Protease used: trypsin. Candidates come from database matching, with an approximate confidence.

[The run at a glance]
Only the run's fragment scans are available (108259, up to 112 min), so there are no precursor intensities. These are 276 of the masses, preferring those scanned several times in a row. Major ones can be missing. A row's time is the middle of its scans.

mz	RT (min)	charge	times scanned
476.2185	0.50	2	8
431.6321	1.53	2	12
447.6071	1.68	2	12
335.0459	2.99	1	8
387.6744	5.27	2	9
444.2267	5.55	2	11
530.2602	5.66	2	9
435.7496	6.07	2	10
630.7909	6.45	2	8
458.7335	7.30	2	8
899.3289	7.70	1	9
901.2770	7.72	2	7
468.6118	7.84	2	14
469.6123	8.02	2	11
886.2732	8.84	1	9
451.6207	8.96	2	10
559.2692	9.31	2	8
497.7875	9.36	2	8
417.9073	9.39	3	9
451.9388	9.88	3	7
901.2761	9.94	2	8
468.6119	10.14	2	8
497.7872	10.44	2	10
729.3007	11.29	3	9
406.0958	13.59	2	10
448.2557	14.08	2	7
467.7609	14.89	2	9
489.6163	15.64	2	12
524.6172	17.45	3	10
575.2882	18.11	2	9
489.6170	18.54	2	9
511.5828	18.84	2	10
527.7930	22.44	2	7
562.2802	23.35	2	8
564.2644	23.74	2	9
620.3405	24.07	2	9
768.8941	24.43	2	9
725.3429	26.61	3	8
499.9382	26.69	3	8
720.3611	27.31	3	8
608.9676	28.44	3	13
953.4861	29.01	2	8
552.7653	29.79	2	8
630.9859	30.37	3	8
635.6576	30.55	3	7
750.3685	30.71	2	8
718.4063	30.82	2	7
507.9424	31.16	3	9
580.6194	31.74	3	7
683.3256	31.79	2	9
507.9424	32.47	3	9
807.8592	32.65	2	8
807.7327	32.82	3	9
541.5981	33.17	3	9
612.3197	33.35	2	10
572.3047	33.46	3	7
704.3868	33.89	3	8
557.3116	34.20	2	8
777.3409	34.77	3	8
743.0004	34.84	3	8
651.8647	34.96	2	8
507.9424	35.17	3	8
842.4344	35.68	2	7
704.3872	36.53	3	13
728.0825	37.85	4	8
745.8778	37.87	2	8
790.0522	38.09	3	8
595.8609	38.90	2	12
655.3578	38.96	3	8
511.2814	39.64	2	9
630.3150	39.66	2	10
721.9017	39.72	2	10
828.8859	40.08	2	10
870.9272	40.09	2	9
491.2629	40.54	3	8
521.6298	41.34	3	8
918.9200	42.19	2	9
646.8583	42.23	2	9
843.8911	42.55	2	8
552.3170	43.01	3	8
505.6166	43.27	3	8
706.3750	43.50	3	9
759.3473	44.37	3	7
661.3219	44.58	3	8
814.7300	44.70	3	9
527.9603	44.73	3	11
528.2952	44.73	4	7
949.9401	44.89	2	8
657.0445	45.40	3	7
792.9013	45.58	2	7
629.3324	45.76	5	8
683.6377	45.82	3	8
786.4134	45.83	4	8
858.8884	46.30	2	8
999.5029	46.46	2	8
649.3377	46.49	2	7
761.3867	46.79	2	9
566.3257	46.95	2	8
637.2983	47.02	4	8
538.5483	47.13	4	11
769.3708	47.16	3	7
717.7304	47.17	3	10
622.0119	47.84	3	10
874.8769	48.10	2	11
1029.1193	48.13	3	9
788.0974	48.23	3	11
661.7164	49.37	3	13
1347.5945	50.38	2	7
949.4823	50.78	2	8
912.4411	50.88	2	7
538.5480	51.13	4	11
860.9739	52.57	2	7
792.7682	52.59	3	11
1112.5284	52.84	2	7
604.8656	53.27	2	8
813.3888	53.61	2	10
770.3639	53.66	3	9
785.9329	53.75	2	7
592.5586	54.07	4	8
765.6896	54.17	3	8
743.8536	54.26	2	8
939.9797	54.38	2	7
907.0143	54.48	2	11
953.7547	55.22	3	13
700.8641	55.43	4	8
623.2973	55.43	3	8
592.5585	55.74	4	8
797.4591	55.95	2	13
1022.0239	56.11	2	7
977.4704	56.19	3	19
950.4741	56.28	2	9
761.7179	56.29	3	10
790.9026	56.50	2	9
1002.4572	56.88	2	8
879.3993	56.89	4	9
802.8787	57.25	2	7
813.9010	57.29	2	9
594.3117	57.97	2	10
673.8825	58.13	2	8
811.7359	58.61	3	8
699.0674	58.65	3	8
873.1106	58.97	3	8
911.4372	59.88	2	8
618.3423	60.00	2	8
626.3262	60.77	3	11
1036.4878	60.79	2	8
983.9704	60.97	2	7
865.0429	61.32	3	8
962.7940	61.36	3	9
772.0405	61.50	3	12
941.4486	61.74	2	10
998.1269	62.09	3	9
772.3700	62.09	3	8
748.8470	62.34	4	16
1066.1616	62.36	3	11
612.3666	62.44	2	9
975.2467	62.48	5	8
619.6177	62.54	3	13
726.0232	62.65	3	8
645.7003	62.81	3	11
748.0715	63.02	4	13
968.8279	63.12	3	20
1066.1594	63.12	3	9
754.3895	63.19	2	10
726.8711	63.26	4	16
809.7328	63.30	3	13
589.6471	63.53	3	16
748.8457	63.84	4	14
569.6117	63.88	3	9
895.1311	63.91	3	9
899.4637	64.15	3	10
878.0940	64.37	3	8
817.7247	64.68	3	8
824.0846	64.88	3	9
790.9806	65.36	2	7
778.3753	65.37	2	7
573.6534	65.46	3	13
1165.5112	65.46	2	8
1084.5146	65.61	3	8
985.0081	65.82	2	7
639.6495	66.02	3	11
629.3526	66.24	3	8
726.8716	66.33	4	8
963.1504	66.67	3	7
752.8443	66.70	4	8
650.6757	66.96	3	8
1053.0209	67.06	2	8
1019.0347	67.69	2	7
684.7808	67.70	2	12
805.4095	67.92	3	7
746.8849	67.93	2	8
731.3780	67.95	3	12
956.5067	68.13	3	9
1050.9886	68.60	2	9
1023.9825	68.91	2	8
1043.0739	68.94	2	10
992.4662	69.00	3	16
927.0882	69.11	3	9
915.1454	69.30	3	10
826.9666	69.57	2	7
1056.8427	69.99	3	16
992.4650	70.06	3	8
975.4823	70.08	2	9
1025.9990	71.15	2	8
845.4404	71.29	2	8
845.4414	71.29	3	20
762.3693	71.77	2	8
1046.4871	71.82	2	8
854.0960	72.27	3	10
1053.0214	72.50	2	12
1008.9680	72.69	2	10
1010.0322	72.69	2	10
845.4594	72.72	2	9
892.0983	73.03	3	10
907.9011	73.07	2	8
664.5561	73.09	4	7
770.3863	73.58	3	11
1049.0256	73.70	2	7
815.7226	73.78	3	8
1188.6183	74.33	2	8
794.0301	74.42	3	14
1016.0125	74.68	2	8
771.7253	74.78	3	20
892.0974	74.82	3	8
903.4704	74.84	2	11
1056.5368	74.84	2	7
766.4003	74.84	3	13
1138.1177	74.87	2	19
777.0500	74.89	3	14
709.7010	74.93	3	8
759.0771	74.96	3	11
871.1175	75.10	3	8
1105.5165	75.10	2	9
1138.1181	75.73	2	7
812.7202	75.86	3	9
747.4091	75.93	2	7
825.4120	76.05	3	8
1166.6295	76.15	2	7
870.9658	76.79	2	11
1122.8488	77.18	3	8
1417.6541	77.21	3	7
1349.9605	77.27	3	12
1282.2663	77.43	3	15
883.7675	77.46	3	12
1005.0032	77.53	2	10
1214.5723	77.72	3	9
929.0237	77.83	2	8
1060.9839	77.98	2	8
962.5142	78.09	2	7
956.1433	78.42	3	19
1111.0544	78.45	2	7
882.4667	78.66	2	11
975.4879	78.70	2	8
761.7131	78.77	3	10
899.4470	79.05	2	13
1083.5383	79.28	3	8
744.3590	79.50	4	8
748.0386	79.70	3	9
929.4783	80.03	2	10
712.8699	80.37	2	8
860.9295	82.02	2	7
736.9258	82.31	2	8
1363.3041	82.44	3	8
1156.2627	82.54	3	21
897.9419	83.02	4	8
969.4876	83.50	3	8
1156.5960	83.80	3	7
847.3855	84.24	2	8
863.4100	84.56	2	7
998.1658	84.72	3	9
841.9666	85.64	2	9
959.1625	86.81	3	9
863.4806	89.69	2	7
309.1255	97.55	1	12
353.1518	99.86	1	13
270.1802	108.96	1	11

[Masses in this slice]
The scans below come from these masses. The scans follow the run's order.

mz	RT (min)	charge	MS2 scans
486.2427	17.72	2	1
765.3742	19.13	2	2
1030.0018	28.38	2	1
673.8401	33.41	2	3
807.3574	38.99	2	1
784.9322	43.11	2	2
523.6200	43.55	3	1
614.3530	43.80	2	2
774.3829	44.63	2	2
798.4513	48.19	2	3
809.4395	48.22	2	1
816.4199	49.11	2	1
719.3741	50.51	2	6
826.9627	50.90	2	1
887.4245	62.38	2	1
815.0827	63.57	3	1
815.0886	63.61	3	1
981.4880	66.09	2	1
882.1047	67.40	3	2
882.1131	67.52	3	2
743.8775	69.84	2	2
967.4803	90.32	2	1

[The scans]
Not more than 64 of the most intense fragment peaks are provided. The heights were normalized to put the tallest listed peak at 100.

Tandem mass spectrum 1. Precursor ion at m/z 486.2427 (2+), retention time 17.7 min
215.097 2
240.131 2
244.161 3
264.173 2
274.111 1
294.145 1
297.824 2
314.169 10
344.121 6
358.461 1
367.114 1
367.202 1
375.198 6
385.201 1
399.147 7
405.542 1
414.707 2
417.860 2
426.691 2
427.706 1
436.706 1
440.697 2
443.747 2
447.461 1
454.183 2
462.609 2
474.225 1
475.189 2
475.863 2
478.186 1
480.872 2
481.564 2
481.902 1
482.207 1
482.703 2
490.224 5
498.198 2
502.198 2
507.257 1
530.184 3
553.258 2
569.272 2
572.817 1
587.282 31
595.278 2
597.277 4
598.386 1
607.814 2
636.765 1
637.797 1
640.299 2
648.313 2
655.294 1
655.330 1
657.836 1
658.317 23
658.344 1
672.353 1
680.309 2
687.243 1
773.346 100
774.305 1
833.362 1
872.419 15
Best hit: VVDAPDMPK
Assignment confidence: 0.99
Alternative assignments: none in contention
Annotated peaks:
ion	m/z
y2	244.16
y3	375.20
y4	490.22
y5	587.28
y5²⁺	294.15
y6	658.32
y7	773.35
y8	872.42
y8²⁺	436.71
b3	314.17
b4	385.20
b6	597.28
y5-H2O	569.27
y6-H2O	640.30
y8-H2O²⁺	427.71
b4-H2O	367.20
int DAPD	399.15

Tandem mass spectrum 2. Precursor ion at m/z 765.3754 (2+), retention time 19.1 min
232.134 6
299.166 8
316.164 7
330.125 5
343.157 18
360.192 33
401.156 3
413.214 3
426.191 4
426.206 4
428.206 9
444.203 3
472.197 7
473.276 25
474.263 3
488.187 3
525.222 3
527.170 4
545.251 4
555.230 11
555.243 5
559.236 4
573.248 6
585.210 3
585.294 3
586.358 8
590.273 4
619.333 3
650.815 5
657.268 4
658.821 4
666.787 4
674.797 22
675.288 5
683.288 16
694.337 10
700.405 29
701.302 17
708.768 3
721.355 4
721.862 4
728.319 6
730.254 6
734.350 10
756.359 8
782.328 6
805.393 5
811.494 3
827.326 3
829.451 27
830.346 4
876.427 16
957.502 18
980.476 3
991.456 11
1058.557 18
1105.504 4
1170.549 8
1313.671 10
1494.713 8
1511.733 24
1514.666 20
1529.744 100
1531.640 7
Best hit: AAAEETQENLIQGR
Assignment confidence: 0.99
Alternative assignments: none in contention
Annotated peaks:
ion	m/z
y2	232.13
y3	360.19
y4	473.28
y5	586.36
y6	700.41
y7	829.45
y8	957.50
y9	1058.56
y11²⁺	658.82
y12²⁺	694.34
b4	343.16
b5	472.20
b6	573.25
b7	701.30
b8	830.35
b11	1170.55
y10-H2O²⁺	585.29
b6-H2O	555.24
b7-H2O	683.29
a5	444.20
a6	545.25
p-H2O²⁺	756.36
p	1529.74
int IQG	299.17
int AEE	330.13

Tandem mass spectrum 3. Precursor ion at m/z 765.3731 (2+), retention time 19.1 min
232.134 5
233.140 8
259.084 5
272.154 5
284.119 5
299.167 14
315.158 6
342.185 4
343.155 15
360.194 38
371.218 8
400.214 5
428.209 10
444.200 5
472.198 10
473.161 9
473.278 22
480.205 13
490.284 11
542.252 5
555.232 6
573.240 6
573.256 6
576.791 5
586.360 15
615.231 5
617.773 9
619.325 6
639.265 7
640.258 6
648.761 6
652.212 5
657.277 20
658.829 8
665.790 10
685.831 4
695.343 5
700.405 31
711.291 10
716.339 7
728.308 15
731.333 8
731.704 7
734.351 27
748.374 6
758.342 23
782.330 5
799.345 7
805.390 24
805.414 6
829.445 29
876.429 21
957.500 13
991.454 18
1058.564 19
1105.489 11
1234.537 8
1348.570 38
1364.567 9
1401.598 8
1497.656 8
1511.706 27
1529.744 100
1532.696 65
Same precursor as scan 2 and at about the same time. Shared peaks include scan 2's y3, y4, y5, y6, y7, y8, y9 and y11²⁺.
Best hit: AAAEETQENLIQGR
Assignment confidence: 0.99
Alternative assignments: none in contention
Annotated peaks:
ion	m/z
y2	232.13
y3	360.19
y4	473.28
y5	586.36
y6	700.41
y7	829.45
y8	957.50
y9	1058.56
y11²⁺	658.83
b4	343.16
b5	472.20
b6	573.26
y3-H2O	342.19
y12-NH3²⁺	685.83
b6-H2O	555.23
p	1529.74
int IQG	299.17

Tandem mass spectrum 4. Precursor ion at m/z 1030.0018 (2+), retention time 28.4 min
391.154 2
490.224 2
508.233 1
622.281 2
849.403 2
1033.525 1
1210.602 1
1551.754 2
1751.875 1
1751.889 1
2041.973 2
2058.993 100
Best hit: SGYTVNQVAIQ(+0.98)NDTYKEK
Assignment confidence: 0.50
Alternative assignments: SGYTVNQVAIQN(+0.98)DTYKEK (0.35); something unlisted (0.15)
Annotated peaks (best match):
ion	m/z
y10	1210.60
y13	1551.75
y15	1751.88
b5	508.23
b6	622.28
b8	849.40
b10	1033.53
b4-H2O	391.15
b5-H2O	490.22
p	2058.99

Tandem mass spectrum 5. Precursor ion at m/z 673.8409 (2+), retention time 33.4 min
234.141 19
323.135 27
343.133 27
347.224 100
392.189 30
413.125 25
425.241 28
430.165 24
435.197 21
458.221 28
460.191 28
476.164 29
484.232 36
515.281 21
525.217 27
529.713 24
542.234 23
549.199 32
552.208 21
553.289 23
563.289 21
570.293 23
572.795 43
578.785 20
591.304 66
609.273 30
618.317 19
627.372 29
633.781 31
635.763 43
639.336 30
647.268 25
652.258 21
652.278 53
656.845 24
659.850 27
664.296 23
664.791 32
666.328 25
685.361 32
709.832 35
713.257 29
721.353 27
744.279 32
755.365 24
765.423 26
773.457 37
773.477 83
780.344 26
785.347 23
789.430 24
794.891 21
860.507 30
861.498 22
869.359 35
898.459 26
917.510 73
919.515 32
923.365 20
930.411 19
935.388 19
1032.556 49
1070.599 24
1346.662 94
Best hit: no confident match

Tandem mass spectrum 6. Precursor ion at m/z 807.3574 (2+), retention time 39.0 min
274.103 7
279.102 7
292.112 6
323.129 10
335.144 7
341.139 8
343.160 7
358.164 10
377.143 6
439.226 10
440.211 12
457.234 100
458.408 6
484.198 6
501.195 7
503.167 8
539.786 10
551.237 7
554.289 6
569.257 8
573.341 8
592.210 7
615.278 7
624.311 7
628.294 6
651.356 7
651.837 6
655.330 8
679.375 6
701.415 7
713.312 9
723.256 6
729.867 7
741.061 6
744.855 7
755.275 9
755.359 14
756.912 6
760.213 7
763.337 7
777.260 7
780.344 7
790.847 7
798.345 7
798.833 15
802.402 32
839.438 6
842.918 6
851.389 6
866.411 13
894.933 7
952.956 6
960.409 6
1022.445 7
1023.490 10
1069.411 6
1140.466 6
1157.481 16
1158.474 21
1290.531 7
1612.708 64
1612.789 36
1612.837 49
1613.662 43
Best hit: DNKVPTFGYDANSDA
Assignment confidence: 0.99
Alternative assignments: none in contention
Annotated peaks:
ion	m/z
y3	292.11
y6	592.21
y7	755.28
y11	1157.48
b3	358.16
b4	457.23
b5	554.29
b6	655.33
b7	802.40
b10²⁺	569.26
y3-H2O	274.10
y11-NH3	1140.47
b3-NH3	341.14
b4-H2O	439.23
b4-NH3	440.21
p-H2O²⁺	798.35
p-NH3²⁺	798.83

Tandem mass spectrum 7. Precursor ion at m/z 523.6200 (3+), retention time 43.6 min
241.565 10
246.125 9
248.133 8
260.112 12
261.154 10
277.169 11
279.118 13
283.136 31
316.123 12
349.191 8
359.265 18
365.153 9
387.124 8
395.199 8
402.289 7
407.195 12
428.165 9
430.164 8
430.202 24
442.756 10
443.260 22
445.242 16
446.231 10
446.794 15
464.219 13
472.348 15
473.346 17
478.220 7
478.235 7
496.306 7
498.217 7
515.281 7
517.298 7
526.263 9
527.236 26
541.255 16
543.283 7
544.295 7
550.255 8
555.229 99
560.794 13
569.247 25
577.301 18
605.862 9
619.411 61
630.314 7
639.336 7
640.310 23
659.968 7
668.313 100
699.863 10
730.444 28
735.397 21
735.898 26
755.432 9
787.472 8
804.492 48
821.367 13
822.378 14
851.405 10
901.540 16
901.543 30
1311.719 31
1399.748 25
Best hit: VASHC(+57.02)LPGQFIIVK
Assignment confidence: 0.99
Alternative assignments: none in contention
Annotated peaks:
ion	m/z
y3	359.27
y4	472.35
y5	619.41
y7	804.49
y8	901.54
y11	1311.72
y12²⁺	699.86
y13²⁺	735.40
b4	395.20
b5	555.23
b6	668.31
b8	822.38
y6-NH3	730.44
y7-NH3	787.47
y8-NH3²⁺	442.76
a5	527.24
int PGQ	283.14
int PGQF	430.20
y13²⁺ M+1	735.90

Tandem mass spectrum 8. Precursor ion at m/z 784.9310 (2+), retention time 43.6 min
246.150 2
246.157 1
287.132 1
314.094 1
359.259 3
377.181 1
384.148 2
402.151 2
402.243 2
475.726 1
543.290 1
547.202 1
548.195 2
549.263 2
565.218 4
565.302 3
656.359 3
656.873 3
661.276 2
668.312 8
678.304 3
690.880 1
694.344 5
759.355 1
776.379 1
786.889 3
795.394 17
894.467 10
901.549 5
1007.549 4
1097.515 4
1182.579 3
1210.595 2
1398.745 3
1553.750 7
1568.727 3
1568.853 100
The same neutral mass as scan 7, in a different charge state and at about the same time. The peaks in common include that scan's b6, y3 and y8.
Best hit: VASHC(+57.02)LPGQFIIVK
Assignment confidence: 0.90
Alternative assignments: none in contention
Annotated peaks:
ion	m/z
y3	359.26
y8	901.55
y11²⁺	656.36
y12	1398.75
b6	668.31
b9²⁺	475.73
b10	1097.52
b10²⁺	549.26
b11	1210.60
y12-H2O²⁺	690.88
p	1568.85

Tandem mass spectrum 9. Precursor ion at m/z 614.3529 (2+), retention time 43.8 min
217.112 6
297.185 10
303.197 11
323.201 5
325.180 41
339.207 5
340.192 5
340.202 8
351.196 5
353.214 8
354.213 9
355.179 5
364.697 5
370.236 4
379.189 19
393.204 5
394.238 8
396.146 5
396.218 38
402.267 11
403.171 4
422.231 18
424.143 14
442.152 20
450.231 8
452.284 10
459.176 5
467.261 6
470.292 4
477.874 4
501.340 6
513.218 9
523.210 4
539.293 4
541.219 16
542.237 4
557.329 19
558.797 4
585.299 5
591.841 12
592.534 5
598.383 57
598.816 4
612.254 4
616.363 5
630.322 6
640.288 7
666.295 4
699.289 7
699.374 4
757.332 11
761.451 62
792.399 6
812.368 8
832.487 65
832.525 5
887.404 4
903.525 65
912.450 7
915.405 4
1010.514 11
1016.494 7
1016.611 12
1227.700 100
Best hit: (+57.02)-GPLAAYPVVGVK
Assignment confidence: 0.85
Alternative assignments: something unlisted (0.15)
Annotated peaks:
ion	m/z
y3	303.20
y4	402.27
y5	501.34
y6	598.38
y7	761.45
y8	832.49
y9	903.53
y10	1016.61
y11²⁺	557.33
b3	325.18
b4	396.22
b5	467.26
b6	630.32
a3	297.19
p	1227.70
int PLAA	353.21
int PVVGV	452.28

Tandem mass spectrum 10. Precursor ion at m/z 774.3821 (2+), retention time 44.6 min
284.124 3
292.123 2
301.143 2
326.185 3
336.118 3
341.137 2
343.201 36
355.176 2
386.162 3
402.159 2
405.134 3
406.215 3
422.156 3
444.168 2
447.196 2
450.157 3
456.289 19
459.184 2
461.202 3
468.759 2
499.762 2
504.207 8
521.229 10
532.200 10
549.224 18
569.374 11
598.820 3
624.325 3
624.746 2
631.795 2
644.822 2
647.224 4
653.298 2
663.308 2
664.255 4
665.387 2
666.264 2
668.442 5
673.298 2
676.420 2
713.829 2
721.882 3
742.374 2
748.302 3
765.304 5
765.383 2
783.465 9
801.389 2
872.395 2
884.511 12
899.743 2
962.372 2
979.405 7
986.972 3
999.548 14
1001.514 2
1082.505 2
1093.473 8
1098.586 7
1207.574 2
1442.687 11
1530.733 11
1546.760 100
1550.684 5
Best hit: YGDNVDTDVIIPAR
Assignment confidence: 0.99
Alternative assignments: none in contention
Annotated peaks:
ion	m/z
y3	343.20
y4	456.29
y5	569.37
y6	668.44
y7	783.47
y8	884.51
y9	999.55
b3	336.12
b4	450.16
b5	549.22
b6	664.26
b7	765.30
b9	979.41
y3-NH3	326.19
b5-NH3	532.20
b6-NH3	647.22
b9-NH3	962.37
a5	521.23
p-H2O²⁺	765.38
int DNVD	444.17

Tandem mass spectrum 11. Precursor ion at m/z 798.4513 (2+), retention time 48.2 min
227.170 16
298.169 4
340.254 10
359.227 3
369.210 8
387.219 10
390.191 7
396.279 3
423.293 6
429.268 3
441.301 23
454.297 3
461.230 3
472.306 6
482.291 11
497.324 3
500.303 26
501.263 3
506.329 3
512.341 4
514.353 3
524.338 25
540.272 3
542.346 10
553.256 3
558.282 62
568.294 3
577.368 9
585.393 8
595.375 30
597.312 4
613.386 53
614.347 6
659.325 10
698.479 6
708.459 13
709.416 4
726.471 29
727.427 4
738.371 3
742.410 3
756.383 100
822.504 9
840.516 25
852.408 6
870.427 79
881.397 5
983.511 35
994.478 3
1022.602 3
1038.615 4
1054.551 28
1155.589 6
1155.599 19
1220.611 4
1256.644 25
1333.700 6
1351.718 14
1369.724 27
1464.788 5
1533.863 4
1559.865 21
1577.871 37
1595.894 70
Best hit: LILTTAINPTPAGEGK
Assignment confidence: 0.99
Alternative assignments: none in contention
Annotated peaks:
ion	m/z
y4	390.19
y5	461.23
y6	558.28
y7	659.33
y8	756.38
y9	870.43
y10	983.51
y11	1054.55
y12	1155.60
y13	1256.64
y14	1369.72
b2	227.17
b3	340.25
b4	441.30
b5	542.35
b6	613.39
b7	726.47
b8	840.52
b10	1038.62
y6-H2O	540.27
y8-H2O	738.37
y9-H2O	852.41
y14-H2O	1351.72
y15-H2O	1464.79
b4-H2O	423.29
b5-H2O	524.34
b6-H2O	595.38
b7-H2O	708.46
b8-H2O	822.50
a5	514.35
a6	585.39
a7	698.48
p	1595.89
int LTTA	387.22
int ILTT	429.27
int PTPAGE	553.26

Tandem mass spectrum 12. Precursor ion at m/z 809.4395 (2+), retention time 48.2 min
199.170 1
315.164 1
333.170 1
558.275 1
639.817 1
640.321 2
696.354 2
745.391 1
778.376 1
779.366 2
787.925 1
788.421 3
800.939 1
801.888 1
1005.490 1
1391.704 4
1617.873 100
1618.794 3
Best hit: LILTTAINPTPAGEGK with a sodium ion in place of a proton (+21.982 Da); the site is not settled
Assignment confidence: 0.40
Alternative assignments: something unlisted (0.60)
Annotated peaks:
ion	m/z
y8	778.38
y10	1005.49
y13²⁺	639.82
y14	1391.70
y14²⁺	696.35
p	1617.87
y13²⁺ M+1	640.32

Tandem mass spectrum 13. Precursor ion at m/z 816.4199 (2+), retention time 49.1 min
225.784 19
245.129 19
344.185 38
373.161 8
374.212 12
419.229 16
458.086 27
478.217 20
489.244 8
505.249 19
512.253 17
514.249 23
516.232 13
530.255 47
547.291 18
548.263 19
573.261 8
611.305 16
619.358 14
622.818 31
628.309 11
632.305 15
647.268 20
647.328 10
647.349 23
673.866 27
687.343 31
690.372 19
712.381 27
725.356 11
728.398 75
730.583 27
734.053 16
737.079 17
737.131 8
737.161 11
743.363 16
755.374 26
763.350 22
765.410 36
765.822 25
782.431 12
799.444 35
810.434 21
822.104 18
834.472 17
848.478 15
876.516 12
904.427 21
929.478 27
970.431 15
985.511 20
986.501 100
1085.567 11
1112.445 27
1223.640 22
Best hit: EGFLTVGEAPGVTAQR
Assignment confidence: 0.65
Alternative assignments: something unlisted (0.35)
Annotated peaks:
ion	m/z
y3	374.21
y7	728.40
y8	799.44
y10	985.51
b5	548.26
b6	647.35
b9	904.43
y8-NH3	782.43
b5-H2O	530.26
int GFLT	419.23

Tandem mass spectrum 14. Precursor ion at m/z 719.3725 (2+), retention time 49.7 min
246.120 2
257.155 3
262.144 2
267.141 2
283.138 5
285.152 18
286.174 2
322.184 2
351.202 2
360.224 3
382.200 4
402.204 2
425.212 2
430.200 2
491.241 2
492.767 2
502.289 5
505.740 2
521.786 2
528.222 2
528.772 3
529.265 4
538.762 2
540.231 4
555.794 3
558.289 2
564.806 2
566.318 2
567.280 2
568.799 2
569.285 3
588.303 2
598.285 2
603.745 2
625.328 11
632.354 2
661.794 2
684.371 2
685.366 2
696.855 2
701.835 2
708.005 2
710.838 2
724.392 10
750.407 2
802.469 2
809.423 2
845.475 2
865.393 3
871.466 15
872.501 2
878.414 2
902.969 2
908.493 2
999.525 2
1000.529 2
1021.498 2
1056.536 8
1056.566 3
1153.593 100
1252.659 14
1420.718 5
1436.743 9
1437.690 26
Best hit: NAVPGQFVSLYSR
Assignment confidence: 0.99
Alternative assignments: none in contention
Annotated peaks:
ion	m/z
y3	425.21
y5	625.33
y6	724.39
y7	871.47
y8	999.53
y9	1056.54
y9²⁺	528.77
y10	1153.59
y11	1252.66
b3	285.15
b4	382.20
b6	567.28
b3-H2O	267.14
a3	257.16
int PGQ	283.14

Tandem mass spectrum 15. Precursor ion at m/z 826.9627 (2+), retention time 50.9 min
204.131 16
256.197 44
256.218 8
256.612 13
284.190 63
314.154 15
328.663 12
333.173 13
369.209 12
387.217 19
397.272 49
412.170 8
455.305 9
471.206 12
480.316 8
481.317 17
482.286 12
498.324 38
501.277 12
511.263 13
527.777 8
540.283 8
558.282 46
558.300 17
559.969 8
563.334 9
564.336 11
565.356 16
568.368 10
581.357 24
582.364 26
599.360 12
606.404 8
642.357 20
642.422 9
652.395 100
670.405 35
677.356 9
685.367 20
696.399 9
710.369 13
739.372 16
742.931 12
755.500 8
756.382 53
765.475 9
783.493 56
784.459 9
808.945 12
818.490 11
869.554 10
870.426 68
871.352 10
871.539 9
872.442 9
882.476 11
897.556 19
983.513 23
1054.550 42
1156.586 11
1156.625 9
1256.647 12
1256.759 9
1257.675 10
Compared with scan 11, this peptide measures about 57.02 Da heavier. Recurring here: that scan's y6, y8, y9, y10, y11 and y13. Shifted by that mass: that scan's b2 to 284.19, b3 to 397.27, b4 to 498.32, b6 to 670.41, b7 to 783.49.
Best hit: (+57.02)-LILTTAINPTPAGEGK
Assignment confidence: 0.70
Alternative assignments: something unlisted (0.30)
Annotated peaks:
ion	m/z
y2	204.13
y3	333.17
y6	558.28
y8	756.38
y9	870.43
y10	983.51
y11	1054.55
y11²⁺	527.78
y13	1256.65
y14²⁺	685.37
b2	284.19
b3	397.27
b4	498.32
b6	670.41
b7	783.49
b8	897.56
y6-H2O	540.28
y8-NH3	739.37
b4-H2O	480.32
b5-H2O	581.36
b6-H2O	652.40
b7-H2O	765.48
a2	256.20
a7	755.50

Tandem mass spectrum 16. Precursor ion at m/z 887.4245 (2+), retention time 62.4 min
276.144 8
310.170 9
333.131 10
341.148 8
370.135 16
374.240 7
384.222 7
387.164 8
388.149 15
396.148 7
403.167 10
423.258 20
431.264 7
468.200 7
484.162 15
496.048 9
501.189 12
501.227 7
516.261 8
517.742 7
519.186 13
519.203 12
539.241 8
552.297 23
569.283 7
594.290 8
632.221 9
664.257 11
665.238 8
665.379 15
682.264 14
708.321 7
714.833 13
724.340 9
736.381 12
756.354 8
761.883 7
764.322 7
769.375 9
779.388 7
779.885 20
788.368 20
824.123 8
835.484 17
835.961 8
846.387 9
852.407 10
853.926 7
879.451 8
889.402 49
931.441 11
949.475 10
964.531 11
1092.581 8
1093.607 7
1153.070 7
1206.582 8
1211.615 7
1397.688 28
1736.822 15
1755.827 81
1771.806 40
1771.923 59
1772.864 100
Best hit: DTSTNYQEGLLELYK
Assignment confidence: 0.99
Alternative assignments: none in contention
Annotated peaks:
ion	m/z
y2	310.17
y3	423.26
y4	552.30
y5	665.38
y7	835.48
y8	964.53
y9	1092.58
y13²⁺	779.39
b5	519.20
b6	682.26
b5-H2O	501.19
b6-H2O	664.26
b6-NH3	665.24

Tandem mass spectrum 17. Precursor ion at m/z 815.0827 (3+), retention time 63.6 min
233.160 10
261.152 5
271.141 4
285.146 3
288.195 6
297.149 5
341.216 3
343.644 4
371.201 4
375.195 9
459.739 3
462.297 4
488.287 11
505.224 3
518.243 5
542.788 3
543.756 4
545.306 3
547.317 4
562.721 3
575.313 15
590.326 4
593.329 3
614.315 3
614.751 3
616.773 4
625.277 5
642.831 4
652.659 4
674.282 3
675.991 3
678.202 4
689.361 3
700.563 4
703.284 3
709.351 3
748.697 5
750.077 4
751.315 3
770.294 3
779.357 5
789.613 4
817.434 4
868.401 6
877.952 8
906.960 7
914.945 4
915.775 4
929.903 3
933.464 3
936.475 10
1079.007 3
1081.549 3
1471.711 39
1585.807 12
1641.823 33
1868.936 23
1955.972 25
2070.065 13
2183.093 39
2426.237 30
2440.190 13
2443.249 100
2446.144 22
Best hit: FINLSGGIGIPYKPDQEPNDIR
Assignment confidence: 0.90
Alternative assignments: none in contention
Annotated peaks:
ion	m/z
y5	614.32
y12	1471.71
y14	1641.82
y15²⁺	877.95
y17	1868.94
y18	1955.97
y20	2183.09
b3	375.20
b4	488.29
b5	575.31
b7	689.36
b17-NH3²⁺	906.96
a2	233.16
a5	547.32
p	2443.25
int INL	341.22

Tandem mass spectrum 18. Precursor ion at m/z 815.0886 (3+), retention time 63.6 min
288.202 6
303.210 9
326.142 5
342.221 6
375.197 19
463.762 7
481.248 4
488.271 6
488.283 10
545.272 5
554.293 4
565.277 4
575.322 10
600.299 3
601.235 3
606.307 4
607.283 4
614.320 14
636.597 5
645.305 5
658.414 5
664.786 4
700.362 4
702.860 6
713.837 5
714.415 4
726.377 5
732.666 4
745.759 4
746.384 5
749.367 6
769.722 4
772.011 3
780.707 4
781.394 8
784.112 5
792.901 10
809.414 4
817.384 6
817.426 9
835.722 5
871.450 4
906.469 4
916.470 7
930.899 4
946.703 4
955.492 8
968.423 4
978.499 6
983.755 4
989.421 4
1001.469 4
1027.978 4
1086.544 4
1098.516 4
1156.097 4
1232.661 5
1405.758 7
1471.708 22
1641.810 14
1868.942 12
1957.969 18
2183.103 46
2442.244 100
The same precursor as scan 17 and at about the same time. Shared peaks include scan 17's b3, b4, b5, y5, y12, y14, y17 and y20.
Best hit: FINLSGGIGIPYKPDQEPNDIR
Assignment confidence: 0.99
Alternative assignments: none in contention
Annotated peaks:
ion	m/z
y2	288.20
y5	614.32
y10²⁺	606.31
y12	1471.71
y13²⁺	792.90
y14	1641.81
y16²⁺	906.47
y17	1868.94
y18²⁺	978.50
y20	2183.10
b3	375.20
b4	488.28
b5	575.32
b12	1232.66
b18-NH3²⁺	955.49
p-NH3³⁺	809.41

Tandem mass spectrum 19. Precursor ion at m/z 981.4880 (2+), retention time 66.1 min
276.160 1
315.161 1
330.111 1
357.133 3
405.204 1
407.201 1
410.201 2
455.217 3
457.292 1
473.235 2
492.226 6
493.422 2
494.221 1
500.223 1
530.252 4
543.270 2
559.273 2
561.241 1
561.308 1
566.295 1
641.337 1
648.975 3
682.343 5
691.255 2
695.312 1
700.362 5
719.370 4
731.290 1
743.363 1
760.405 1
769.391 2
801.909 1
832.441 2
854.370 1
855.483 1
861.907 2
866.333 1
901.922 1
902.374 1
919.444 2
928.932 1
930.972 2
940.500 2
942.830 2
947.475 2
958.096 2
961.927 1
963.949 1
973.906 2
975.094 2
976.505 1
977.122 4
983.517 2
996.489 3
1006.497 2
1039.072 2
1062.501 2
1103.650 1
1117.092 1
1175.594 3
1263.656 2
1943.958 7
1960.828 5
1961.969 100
Best hit: GSGASLGGLSIDDINLSETR
Assignment confidence: 0.99
Alternative assignments: none in contention
Annotated peaks:
ion	m/z
y3	405.20
y6	719.37
y7	832.44
y8	947.48
y9	1062.50
y10	1175.59
y15²⁺	801.91
b6	473.24
b7	530.25
b9	700.36
b6-H2O	455.22
b9-H2O	682.34
b10-H2O	769.39
p	1961.97

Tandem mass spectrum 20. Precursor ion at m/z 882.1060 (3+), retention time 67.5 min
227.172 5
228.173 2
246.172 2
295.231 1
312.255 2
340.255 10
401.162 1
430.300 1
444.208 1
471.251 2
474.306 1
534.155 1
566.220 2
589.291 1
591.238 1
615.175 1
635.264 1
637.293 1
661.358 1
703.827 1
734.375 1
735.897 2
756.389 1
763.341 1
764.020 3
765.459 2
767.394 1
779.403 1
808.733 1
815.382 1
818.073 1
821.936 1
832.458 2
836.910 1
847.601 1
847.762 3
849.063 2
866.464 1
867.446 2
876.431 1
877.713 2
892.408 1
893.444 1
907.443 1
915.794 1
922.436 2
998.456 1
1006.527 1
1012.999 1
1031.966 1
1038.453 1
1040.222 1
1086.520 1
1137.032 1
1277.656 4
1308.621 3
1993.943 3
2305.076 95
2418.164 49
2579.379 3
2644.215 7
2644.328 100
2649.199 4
Best hit: LLLPVDNRIGDDFSNDC(+57.02)NIQVVK
Assignment confidence: 0.90
Alternative assignments: none in contention
Annotated peaks:
ion	m/z
y17	1993.94
y20	2305.08
y21	2418.16
b2	227.17
b3	340.26
b7	765.46
b12²⁺	661.36
b19²⁺	1086.52
p-NH3³⁺	876.43
p	2644.33

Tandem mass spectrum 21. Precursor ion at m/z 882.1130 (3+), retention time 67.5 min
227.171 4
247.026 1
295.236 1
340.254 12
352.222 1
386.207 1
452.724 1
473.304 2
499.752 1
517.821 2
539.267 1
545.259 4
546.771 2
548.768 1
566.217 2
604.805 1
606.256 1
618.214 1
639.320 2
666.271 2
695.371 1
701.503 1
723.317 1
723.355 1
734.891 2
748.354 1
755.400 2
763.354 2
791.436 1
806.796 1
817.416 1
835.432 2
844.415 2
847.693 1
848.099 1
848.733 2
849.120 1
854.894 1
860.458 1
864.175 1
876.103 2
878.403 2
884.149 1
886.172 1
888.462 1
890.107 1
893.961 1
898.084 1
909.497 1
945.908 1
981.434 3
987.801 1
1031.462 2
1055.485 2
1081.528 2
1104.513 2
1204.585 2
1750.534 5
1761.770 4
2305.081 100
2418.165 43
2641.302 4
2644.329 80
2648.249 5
Same precursor as scan 20 and at about the same time. The peaks in common include that scan's b2, b3, y20 and y21.
Best hit: LLLPVDNRIGDDFSNDC(+57.02)NIQVVK
Assignment confidence: 0.90
Alternative assignments: none in contention
Annotated peaks:
ion	m/z
y4	473.30
y7	860.46
y9²⁺	545.26
y19²⁺	1104.51
y20	2305.08
y21	2418.17
y22³⁺	844.42
b2	227.17
b3	340.25
b9²⁺	517.82
b13²⁺	734.89
b15²⁺	835.43
p-H2O³⁺	876.10
p	2644.33

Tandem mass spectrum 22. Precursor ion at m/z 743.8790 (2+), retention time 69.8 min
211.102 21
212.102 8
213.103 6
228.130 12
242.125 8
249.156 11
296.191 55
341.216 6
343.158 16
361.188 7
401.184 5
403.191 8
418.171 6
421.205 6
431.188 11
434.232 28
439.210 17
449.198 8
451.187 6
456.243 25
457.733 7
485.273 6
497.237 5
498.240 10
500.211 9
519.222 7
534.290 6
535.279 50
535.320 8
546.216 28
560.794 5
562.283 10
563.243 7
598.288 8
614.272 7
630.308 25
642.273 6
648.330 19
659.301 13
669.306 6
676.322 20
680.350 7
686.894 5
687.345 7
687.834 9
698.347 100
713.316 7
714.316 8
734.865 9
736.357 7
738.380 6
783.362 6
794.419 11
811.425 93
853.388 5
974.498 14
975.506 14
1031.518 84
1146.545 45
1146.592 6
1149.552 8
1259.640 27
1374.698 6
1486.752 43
Best hit: LNIDGYIYTWTK
Assignment confidence: 0.99
Alternative assignments: none in contention
Annotated peaks:
ion	m/z
y3	434.23
y4	535.28
y5	698.35
y6	811.43
y7	974.50
y8	1031.52
y9	1146.55
y10	1259.64
y10²⁺	630.31
y11²⁺	687.35
b2	228.13
b3	341.22
b4	456.24
b6	676.32
y5-H2O	680.35
y6-NH3	794.42
b2-NH3	211.10
b4-NH3	439.21
b6-NH3	659.30
a6	648.33
p-H2O²⁺	734.87
p	1486.75
int NID	343.16
int IDGY	449.20
int GYIY	497.24
y7 M+1	975.51

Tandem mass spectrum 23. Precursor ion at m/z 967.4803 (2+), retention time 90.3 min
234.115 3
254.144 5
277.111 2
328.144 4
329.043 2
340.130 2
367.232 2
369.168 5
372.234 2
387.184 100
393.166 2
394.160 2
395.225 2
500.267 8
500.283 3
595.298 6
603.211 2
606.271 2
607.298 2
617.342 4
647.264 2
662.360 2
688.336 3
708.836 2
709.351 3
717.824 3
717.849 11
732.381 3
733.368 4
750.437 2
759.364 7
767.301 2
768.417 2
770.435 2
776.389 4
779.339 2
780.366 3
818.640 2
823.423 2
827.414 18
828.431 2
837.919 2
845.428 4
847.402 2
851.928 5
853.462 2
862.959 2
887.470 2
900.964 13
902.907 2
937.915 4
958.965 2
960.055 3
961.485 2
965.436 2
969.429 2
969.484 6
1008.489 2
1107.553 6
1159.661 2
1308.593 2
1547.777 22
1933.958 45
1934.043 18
Best hit: KIPMFDFEVPTELPGVD
Assignment confidence: 0.90
Alternative assignments: none in contention
Annotated peaks:
ion	m/z
y4	387.18
y5	500.27
y8	827.41
b5	617.34
b6	732.38
b8	1008.49
b9	1107.55
b12²⁺	717.85
b13	1547.78
b16²⁺	900.96
b12-H2O²⁺	708.84
b12-NH3²⁺	709.35
p-NH3²⁺	958.97
p	1933.96
int LPGV	367.23
int PMFDFE	767.30

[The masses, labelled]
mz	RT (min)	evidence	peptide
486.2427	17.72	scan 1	VVDAPDMPK
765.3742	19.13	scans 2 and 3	AAAEETQENLIQGR
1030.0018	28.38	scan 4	SGYTVNQVAIQ(+0.98)NDTYKEK (site uncertain)
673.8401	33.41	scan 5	not assigned
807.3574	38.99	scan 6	DNKVPTFGYDANSDA
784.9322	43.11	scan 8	VASHC(+57.02)LPGQFIIVK
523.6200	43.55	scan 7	VASHC(+57.02)LPGQFIIVK
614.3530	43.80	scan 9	(+57.02)-GPLAAYPVVGVK
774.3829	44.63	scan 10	YGDNVDTDVIIPAR
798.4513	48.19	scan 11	LILTTAINPTPAGEGK
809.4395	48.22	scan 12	LILTTAINPTPAGEGK with a sodium ion in place of a proton (+21.982 Da); the site is not settled (only a guess)
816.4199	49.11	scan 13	EGFLTVGEAPGVTAQR (uncertain)
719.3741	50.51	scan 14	NAVPGQFVSLYSR
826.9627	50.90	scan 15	(+57.02)-LILTTAINPTPAGEGK (uncertain)
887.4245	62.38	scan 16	DTSTNYQEGLLELYK
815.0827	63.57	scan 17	FINLSGGIGIPYKPDQEPNDIR
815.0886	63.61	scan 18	FINLSGGIGIPYKPDQEPNDIR
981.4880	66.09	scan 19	GSGASLGGLSIDDINLSETR
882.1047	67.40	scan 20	LLLPVDNRIGDDFSNDC(+57.02)NIQVVK
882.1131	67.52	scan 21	LLLPVDNRIGDDFSNDC(+57.02)NIQVVK
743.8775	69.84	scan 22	LNIDGYIYTWTK
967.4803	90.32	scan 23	KIPMFDFEVPTELPGVD